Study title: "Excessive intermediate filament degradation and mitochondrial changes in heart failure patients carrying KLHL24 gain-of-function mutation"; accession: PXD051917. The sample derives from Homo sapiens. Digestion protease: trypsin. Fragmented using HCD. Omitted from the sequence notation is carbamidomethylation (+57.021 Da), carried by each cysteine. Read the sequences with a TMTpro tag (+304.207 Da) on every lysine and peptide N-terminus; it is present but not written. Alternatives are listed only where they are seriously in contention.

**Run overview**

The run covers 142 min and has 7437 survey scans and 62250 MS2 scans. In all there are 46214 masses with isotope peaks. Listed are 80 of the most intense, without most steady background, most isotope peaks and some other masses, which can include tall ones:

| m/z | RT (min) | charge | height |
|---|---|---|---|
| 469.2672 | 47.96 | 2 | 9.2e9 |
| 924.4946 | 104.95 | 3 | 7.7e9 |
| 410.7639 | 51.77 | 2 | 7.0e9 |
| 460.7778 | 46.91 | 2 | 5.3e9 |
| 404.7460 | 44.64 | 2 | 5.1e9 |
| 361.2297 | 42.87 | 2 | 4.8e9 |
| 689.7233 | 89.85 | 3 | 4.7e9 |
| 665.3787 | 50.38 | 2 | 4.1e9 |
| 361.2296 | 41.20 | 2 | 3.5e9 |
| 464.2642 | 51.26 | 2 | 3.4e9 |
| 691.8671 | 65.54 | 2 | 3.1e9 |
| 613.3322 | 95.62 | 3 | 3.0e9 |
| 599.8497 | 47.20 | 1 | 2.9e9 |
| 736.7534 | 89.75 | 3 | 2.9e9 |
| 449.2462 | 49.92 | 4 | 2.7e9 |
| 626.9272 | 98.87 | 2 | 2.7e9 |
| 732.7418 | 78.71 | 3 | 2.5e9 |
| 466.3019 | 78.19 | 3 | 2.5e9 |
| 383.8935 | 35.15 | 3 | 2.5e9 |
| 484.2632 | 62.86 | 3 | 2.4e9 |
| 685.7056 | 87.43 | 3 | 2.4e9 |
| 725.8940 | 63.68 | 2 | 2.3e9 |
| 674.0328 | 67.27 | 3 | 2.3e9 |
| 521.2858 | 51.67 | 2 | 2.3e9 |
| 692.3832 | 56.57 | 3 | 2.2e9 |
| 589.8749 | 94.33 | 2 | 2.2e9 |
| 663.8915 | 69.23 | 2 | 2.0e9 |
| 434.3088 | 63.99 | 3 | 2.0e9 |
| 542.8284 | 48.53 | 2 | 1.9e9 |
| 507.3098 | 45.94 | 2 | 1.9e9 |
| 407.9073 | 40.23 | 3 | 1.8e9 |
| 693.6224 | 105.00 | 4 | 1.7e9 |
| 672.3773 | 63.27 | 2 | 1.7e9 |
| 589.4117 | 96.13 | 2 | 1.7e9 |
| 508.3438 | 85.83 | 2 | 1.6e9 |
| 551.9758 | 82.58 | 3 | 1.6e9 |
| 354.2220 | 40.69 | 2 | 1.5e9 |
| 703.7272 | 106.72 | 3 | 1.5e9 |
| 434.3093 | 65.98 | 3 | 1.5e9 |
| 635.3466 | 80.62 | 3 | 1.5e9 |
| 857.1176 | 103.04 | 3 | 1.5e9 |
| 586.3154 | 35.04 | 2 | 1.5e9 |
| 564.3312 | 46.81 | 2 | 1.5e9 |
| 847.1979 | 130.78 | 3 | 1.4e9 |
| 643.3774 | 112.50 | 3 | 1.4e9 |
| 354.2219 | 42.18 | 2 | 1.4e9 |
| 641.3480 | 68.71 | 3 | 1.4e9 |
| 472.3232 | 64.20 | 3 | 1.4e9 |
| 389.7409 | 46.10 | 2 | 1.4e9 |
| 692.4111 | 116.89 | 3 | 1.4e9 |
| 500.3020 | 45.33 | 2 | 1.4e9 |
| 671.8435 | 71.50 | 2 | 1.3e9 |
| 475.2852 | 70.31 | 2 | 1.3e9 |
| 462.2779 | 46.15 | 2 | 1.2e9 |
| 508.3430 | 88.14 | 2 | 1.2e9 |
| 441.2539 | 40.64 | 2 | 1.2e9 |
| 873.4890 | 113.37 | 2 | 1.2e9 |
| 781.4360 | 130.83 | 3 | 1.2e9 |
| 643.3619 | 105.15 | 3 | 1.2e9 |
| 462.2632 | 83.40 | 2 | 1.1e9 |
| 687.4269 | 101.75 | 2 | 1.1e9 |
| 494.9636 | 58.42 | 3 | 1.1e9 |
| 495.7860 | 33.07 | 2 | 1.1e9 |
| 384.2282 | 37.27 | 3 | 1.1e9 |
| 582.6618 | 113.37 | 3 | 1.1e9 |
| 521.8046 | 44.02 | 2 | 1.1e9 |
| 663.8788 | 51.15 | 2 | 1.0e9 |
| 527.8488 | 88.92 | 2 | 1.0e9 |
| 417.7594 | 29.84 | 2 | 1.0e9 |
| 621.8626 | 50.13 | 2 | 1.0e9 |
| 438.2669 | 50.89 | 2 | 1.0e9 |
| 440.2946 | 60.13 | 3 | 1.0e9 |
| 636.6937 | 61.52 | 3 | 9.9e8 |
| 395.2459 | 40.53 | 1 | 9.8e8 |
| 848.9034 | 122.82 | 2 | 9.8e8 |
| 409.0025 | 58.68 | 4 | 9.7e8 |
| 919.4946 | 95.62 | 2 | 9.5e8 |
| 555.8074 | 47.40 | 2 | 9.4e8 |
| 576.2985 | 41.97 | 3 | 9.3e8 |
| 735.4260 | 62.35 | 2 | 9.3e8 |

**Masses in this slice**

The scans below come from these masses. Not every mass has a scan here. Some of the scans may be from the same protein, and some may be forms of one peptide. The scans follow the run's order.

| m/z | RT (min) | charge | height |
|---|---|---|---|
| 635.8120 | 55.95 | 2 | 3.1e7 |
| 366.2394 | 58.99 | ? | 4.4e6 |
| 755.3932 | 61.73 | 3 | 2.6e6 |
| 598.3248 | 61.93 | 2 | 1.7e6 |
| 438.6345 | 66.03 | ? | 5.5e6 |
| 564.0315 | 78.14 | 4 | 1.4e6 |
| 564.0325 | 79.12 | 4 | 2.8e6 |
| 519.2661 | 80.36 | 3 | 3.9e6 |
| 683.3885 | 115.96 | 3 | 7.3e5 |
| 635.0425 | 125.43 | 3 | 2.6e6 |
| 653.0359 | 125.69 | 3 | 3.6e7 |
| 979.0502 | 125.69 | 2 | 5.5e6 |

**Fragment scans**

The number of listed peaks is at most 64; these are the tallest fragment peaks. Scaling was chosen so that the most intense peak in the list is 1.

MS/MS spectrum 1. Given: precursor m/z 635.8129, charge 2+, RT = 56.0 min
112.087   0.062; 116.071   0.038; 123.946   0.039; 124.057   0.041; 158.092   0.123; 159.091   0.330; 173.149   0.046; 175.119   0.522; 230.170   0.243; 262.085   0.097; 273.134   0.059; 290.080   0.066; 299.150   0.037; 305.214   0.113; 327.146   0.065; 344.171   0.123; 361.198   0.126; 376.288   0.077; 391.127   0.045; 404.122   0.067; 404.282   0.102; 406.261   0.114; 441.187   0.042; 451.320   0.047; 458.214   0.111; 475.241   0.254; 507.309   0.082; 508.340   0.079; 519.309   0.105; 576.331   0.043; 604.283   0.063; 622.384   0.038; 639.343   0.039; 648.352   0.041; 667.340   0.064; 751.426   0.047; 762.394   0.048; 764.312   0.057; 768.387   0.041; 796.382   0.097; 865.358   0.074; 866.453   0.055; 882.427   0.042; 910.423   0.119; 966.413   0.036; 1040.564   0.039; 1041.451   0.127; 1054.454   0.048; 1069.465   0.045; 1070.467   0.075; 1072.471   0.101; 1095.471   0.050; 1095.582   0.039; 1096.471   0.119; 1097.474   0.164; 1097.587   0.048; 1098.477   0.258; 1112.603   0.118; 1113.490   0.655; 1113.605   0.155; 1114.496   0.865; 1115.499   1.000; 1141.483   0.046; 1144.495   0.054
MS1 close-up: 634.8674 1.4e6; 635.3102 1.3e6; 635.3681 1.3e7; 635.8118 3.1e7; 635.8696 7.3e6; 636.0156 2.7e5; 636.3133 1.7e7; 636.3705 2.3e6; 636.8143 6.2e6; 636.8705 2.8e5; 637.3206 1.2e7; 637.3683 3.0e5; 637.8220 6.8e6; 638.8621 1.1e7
Identified fragments: 175.119 y1, 361.198 y2, 475.241 y3, 604.283 y4, 764.312 y5, 865.358 y6, 406.261 b1, 507.309 b2, 667.340 b3, 796.382 b4, 910.423 b5, 158.092 y1-NH3, 344.171 y2-NH3, 458.214 y3-NH3, 639.343 a3, 768.387 a4, 882.427 a5, 391.127 int. TCE, 404.122 int. CEN, 112.087 immonium R-NH3, 159.091 immonium W, 305.214 cleaved tag
ID: TTCENWR - 0.99
Source protein: Popeye domain-containing protein 1 (POPDC1, Q8NE79)

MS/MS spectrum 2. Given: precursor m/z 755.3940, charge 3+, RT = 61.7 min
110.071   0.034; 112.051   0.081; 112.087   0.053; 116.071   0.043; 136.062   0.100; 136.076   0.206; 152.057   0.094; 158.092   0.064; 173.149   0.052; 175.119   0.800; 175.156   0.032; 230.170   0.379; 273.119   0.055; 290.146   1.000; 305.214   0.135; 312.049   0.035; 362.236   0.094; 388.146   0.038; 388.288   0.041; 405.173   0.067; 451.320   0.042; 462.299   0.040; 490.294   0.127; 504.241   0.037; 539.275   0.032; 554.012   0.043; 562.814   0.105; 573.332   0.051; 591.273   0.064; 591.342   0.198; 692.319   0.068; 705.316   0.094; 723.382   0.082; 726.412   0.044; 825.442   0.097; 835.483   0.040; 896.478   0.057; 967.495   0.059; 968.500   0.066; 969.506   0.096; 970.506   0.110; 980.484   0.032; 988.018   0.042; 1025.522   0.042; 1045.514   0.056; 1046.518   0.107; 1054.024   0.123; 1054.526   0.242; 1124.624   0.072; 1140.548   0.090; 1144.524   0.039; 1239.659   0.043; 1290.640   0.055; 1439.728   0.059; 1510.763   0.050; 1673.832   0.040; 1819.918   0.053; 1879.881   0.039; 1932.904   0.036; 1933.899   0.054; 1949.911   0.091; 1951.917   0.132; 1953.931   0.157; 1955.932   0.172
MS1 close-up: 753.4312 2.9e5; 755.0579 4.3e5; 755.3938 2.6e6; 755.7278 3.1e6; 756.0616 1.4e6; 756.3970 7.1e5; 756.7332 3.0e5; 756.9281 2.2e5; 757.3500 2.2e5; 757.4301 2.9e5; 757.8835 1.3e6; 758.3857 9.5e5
Identified fragments: 175.119 y1, 290.146 y2, 405.173 y3, 504.241 y4, 591.273 y5, 692.319 y6, 1124.624 y7, 562.814 y7^2+, 1239.659 y8, 1439.728 y10, 1510.763 y11, 1673.832 y12, 362.236 b1, 490.294 b2, 591.342 b3, 825.442 b5, 896.478 b6, 1025.522 b7, 1140.548 b8, 988.018 b13^2+, 158.092 y1-NH3, 273.119 y2-NH3, 388.146 y3-NH3, 573.332 b3-H2O, 462.299 a2, 112.087 immonium R-NH3, 136.076 immonium Y, 305.214 cleaved tag
ID: GQTYAAEDKTSVDDR - 0.99
Source protein: Popeye domain-containing protein 1 (POPDC1, Q8NE79)

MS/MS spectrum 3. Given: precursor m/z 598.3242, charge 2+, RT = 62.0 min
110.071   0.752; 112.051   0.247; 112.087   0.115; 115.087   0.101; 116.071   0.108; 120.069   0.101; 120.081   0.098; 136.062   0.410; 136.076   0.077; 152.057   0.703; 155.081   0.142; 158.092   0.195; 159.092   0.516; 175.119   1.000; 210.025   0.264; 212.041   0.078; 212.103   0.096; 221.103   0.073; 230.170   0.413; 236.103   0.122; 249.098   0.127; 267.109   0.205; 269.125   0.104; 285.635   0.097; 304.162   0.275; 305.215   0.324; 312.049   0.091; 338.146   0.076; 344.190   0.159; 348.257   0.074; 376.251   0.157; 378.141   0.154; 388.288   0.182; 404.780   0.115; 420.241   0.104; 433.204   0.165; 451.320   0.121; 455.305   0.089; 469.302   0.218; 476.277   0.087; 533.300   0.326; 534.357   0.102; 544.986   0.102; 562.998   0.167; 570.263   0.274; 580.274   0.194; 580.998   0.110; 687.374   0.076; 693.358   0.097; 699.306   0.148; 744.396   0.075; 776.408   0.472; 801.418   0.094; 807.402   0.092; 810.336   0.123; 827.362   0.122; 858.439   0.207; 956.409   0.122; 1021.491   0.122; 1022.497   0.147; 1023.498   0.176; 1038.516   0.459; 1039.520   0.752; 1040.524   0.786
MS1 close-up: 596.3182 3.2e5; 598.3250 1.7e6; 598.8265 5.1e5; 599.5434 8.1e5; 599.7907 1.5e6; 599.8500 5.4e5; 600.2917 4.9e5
Identified fragments: 175.119 y1, 776.408 y6, 420.241 b1, 580.274 b2, 693.358 b3, 807.402 b4, 158.092 y1-NH3, 112.087 immonium R-NH3, 305.215 cleaved tag
ID: DCINTIR - 0.95
Source protein: Mitochondrial outer membrane protein SLC25A46 (SLC25A46, Q96AG3)

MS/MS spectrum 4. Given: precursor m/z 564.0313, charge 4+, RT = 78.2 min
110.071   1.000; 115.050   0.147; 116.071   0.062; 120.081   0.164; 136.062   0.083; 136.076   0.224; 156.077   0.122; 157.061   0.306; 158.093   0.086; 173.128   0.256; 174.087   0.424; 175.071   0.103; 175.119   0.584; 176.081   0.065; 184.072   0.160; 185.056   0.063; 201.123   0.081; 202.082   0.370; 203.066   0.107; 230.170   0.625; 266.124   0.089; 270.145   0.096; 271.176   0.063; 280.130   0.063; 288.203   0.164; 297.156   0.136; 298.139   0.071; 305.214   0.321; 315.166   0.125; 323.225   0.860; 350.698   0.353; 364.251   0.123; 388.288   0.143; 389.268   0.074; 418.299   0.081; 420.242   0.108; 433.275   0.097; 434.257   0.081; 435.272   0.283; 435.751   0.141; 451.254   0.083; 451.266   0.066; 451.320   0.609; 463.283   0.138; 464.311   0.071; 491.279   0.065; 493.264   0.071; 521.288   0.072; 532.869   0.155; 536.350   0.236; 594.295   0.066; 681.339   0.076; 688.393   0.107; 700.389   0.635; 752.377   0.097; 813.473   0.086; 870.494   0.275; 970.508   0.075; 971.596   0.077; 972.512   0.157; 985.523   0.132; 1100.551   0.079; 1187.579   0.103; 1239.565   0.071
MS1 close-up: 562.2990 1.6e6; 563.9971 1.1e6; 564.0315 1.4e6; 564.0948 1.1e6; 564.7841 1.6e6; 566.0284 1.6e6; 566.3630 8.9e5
Identified fragments: 175.119 y1, 288.203 y2, 435.272 y3, 700.389 y5, 350.698 y5^2+, 813.473 y6, 870.494 y7, 435.751 y7^2+, 985.523 y8, 493.264 y8^2+, 1100.551 y9, 1187.579 y10, 594.295 y10^2+, 158.093 y1-NH3, 271.176 y2-NH3, 110.071 immonium H, 120.081 immonium F, 305.214 cleaved tag
ID: NSIASSSDSDDGLHQFLR - 0.99
Source protein: Popeye domain-containing protein 1 (POPDC1, Q8NE79)

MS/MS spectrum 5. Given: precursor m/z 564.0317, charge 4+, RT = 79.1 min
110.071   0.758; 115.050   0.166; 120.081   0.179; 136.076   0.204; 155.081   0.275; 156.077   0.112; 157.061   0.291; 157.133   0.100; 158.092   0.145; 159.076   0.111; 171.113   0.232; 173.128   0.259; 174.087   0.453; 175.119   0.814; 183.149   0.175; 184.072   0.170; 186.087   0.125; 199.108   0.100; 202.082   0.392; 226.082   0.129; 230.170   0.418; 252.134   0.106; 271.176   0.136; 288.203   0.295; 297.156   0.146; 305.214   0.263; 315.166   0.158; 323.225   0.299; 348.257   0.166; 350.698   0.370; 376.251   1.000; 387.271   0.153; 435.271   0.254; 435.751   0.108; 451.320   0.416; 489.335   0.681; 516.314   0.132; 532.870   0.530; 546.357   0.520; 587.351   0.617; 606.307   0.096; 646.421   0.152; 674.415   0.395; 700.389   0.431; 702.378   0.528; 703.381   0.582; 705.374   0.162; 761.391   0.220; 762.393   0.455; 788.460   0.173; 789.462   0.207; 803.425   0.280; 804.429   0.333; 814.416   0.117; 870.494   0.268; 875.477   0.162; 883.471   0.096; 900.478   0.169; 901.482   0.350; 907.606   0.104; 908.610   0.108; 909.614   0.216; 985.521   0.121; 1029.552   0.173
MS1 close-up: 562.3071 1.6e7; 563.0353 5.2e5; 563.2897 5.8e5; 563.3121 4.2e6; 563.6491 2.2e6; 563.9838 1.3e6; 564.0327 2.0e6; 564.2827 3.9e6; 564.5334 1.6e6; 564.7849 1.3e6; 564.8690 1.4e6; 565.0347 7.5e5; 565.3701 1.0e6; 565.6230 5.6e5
Same precursor as scan 4. Recurring here: that scan's y1, y2, y3, y5, y5^2+, y7, y7^2+ and y8.
Identified fragments: 175.119 y1, 288.203 y2, 435.271 y3, 700.389 y5, 350.698 y5^2+, 870.494 y7, 435.751 y7^2+, 985.521 y8, 158.092 y1-NH3, 271.176 y2-NH3, 110.071 immonium H, 120.081 immonium F, 305.214 cleaved tag
ID: NSIASSSDSDDGLHQFLR - 0.90
Source protein: Popeye domain-containing protein 1 (POPDC1, Q8NE79)

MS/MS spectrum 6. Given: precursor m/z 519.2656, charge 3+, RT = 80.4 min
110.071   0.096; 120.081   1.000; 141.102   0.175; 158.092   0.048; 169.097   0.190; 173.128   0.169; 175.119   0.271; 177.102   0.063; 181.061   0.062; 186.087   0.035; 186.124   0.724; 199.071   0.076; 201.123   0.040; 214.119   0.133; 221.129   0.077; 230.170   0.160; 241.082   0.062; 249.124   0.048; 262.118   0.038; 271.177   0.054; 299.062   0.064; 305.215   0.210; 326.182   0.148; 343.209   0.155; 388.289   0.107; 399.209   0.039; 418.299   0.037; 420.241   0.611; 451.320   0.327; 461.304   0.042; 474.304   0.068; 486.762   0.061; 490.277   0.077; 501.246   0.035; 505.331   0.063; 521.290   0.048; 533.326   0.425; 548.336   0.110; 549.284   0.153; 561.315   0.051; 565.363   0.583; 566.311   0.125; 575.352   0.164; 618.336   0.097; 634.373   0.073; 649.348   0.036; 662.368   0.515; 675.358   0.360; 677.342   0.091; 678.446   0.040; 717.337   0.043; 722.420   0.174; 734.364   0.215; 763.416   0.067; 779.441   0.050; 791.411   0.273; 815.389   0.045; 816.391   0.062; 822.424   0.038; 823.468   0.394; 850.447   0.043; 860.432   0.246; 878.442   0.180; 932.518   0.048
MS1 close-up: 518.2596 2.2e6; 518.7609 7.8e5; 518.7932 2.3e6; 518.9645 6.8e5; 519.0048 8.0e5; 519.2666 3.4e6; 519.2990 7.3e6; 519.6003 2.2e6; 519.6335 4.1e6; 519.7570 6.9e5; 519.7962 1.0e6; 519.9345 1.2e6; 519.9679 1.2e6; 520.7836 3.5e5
Identified fragments: 175.119 y1, 343.209 y3, 490.277 y4, 561.315 y5, 618.336 y6, 675.358 y7, 822.424 y8, 420.241 b1, 549.284 b2, 677.342 b3, 734.364 b4, 158.092 y1-NH3, 326.182 y3-NH3, 717.337 b4-NH3, 521.290 a2, 649.348 a3, 186.087 int. GGA, 262.118 int. GFG, 120.081 immonium F, 305.215 cleaved tag
ID: DEQGFGGAFPAR - 0.99
Source protein: Mitochondrial outer membrane protein SLC25A46 (SLC25A46, Q96AG3)

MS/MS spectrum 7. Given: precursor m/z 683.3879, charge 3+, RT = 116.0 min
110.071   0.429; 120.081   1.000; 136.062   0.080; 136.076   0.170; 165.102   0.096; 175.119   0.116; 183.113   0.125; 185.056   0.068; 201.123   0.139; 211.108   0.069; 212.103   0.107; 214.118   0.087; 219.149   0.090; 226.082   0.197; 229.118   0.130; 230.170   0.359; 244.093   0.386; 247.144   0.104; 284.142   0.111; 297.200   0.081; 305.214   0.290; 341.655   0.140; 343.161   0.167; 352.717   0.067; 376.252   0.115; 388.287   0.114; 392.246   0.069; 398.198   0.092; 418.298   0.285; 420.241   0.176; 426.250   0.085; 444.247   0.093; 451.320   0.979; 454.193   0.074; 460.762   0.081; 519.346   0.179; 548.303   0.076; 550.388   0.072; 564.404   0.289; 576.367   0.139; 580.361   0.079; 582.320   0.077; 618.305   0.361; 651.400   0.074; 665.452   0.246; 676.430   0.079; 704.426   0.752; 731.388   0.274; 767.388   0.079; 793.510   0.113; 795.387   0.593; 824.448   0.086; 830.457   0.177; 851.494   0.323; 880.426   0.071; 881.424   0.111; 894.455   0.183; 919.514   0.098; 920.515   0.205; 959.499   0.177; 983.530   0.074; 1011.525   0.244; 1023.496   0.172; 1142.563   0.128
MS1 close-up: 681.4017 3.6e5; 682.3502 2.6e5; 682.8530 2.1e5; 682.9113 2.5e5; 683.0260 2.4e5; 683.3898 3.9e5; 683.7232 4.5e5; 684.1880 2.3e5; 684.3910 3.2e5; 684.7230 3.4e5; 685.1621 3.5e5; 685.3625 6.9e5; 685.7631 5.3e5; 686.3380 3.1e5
Identified fragments: 451.320 y1, 564.404 y2, 665.452 y3, 793.510 y4, 418.298 b1, 519.346 b2, 576.367 b3, 704.426 b4, 851.494 b5, 1011.525 b6, 1142.563 b7, 676.430 a4, 983.530 a6, 120.081 immonium F, 305.214 cleaved tag
ID: LTGQFCMIQTLK - 0.99
Source protein: Popeye domain-containing protein 1 (POPDC1, Q8NE79)

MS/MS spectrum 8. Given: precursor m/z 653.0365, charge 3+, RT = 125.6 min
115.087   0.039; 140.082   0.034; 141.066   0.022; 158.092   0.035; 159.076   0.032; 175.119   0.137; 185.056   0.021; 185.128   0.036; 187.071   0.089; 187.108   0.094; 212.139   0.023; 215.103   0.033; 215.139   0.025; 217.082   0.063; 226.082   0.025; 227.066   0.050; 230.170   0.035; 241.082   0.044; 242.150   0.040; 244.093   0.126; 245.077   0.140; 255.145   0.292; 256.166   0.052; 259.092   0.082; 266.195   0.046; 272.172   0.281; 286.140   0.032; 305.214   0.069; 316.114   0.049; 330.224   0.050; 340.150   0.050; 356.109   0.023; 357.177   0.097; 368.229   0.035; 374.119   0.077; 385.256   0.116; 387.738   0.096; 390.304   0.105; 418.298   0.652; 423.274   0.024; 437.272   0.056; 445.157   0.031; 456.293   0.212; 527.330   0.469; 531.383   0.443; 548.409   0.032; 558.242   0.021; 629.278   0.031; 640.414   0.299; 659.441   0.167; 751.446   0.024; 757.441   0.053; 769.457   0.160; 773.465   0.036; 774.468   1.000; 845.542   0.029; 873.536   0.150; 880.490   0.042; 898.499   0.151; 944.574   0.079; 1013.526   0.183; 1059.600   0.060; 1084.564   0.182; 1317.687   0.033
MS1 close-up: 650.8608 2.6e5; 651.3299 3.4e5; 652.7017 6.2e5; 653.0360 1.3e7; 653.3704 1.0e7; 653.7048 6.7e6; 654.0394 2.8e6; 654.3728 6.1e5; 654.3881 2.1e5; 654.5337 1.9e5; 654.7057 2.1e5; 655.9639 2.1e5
Identified fragments: 175.119 y1, 272.172 y2, 385.256 y3, 456.293 y4, 527.330 y5, 640.414 y6, 769.457 y7, 898.499 y8, 1013.526 y9, 1084.564 y10, 418.298 b1, 531.383 b2, 659.441 b3, 774.468 b4, 873.536 b5, 944.574 b6, 1059.600 b7, 1317.687 b9, 158.092 y1-NH3, 255.145 y2-NH3, 368.229 y3-NH3, 751.446 y7-H2O, 880.490 y8-H2O, 757.441 b4-NH3, 390.304 a1, 845.542 a5, 159.076 int. AD-CO, 185.128 int. IA, 187.071 int. AD, 187.108 int. DV-CO, 215.103 int. DV, 217.082 int. DE-CO, 227.066 int. DE-H2O, 241.082 int. EE-H2O, 242.150 int. LQ, 244.093 int. QD, 245.077 int. DE, 256.166 int. IAA, 259.092 int. EE, 286.140 int. DVA, 316.114 int. ADE, 356.109 int. DEE-H2O, 357.177 int. LQD, 374.119 int. DEE, 445.157 int. ADEE, 305.214 cleaved tag
ID: ILQDVADEEIAALPR - 0.99
Source protein: Small ribosomal subunit protein uS14m (MRPS14, O60783)

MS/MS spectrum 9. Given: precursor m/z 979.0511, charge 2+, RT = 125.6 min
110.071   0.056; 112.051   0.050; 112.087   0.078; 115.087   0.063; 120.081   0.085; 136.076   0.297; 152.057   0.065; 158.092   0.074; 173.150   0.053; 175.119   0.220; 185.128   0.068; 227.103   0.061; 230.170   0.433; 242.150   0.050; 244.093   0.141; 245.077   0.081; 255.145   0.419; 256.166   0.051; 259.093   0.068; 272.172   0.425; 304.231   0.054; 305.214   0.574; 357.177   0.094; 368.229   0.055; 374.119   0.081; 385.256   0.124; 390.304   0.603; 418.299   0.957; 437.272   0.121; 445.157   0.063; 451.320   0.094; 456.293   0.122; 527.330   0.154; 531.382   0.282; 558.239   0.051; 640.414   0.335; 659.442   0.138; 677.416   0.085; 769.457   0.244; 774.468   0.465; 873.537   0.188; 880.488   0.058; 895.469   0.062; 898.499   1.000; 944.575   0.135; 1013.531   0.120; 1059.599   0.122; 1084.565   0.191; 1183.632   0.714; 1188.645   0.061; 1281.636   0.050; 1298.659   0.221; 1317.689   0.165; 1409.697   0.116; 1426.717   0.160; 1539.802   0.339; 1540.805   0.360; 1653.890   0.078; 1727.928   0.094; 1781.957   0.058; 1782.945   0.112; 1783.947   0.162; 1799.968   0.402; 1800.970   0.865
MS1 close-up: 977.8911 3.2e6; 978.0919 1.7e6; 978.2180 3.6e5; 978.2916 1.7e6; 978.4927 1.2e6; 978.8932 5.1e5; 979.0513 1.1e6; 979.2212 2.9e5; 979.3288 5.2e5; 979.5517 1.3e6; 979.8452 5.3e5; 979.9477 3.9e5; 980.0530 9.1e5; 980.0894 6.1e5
Same neutral mass as scan 8, in a different charge state and at about the same time. Recurring here: scan 8's y3, y4, y5, y6, y7, y8, y9 and y10.
Identified fragments: 175.119 y1, 272.172 y2, 385.256 y3, 456.293 y4, 527.330 y5, 640.414 y6, 769.457 y7, 898.499 y8, 1013.531 y9, 1084.565 y10, 1183.632 y11, 1298.659 y12, 1426.717 y13, 1539.802 y14, 418.299 b1, 531.382 b2, 659.442 b3, 774.468 b4, 873.537 b5, 944.575 b6, 1059.599 b7, 1188.645 b8, 1317.689 b9, 158.092 y1-NH3, 255.145 y2-NH3, 368.229 y3-NH3, 880.488 y8-H2O, 1281.636 y12-NH3, 1409.697 y13-NH3, 390.304 a1, 185.128 int. IA, 242.150 int. LQ, 244.093 int. QD, 245.077 int. DE, 256.166 int. IAA, 259.093 int. EE, 357.177 int. LQD, 374.119 int. DEE, 445.157 int. ADEE, 112.087 immonium R-NH3, 305.214 cleaved tag, 1540.805 y14 isotope
ID: ILQDVADEEIAALPR - 0.99
Source protein: Small ribosomal subunit protein uS14m (MRPS14, O60783)

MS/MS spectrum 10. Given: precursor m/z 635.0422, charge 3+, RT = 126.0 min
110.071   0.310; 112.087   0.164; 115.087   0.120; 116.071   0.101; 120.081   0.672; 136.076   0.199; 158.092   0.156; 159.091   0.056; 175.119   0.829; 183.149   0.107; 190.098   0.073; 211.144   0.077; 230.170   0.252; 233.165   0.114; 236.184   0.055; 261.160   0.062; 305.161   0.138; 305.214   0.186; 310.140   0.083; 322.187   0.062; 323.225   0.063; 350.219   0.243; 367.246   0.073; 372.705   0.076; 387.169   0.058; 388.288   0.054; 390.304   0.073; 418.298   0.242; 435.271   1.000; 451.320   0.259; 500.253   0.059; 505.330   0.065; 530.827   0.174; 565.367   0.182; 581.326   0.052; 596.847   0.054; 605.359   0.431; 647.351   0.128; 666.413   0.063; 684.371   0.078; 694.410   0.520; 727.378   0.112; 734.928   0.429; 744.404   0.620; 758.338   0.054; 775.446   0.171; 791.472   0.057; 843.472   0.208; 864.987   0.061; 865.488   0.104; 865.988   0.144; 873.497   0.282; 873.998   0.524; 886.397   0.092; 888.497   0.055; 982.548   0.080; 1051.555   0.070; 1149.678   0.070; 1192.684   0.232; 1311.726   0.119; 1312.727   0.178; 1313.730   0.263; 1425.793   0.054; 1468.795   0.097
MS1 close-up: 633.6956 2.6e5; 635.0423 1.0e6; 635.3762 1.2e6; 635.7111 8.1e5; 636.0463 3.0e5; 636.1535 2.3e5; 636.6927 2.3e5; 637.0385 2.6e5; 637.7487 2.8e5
Identified fragments: 175.119 y1, 322.187 y2, 435.271 y3, 647.351 y5, 744.404 y6, 372.705 y6^2+, 843.472 y7, 605.359 y10^2+, 418.298 b1, 565.367 b2, 694.410 b3, 530.827 b6^2+, 734.928 b10^2+, 158.092 y1-NH3, 305.161 y2-NH3, 727.378 y6-NH3, 982.548 y8-NH3, 1192.684 y10-NH3, 596.847 y10-NH3^2+, 1468.795 y12-NH3, 390.304 a1, 666.413 a3, 183.149 int. PL-CO, 211.144 int. PL, 233.165 int. LF-CO, 261.160 int. LF, 310.140 int. PPD, 367.246 int. PLR, 112.087 immonium R-NH3, 120.081 immonium F, 305.214 cleaved tag
ID: LFEPLRVPPDLFR - 0.99
Source protein: Popeye domain-containing protein 1 (POPDC1, Q8NE79)

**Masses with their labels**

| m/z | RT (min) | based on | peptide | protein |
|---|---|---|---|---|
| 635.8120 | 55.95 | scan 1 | TTCENWR | POPDC1 |
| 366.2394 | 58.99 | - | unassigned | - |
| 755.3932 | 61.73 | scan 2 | GQTYAAEDKTSVDDR | POPDC1 |
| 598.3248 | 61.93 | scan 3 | DCINTIR | SLC25A46 |
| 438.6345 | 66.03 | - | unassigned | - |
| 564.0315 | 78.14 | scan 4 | NSIASSSDSDDGLHQFLR | POPDC1 |
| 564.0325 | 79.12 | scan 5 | NSIASSSDSDDGLHQFLR | POPDC1 |
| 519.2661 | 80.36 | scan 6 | DEQGFGGAFPAR | SLC25A46 |
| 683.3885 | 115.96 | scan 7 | LTGQFCMIQTLK | POPDC1 |
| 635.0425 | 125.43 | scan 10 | LFEPLRVPPDLFR | POPDC1 |
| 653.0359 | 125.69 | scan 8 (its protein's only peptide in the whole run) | ILQDVADEEIAALPR | MRPS14 (rests on one peptide) |
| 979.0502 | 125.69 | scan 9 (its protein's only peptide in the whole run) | ILQDVADEEIAALPR | MRPS14 (rests on one peptide) |

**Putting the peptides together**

- Scans 1, 2, 4, 5, 7 and 10: 5 peptides of Popeye domain-containing protein 1 (POPDC1, Q8NE79). These scans cover residues 32-38, 131-143, 145-156, 158-172 and 294-311 of its 360 residues.
- Scans 3 and 6: 2 peptides of Mitochondrial outer membrane protein SLC25A46 (SLC25A46, Q96AG3). These scans cover residues 20-31 and 371-377 of its 418 residues.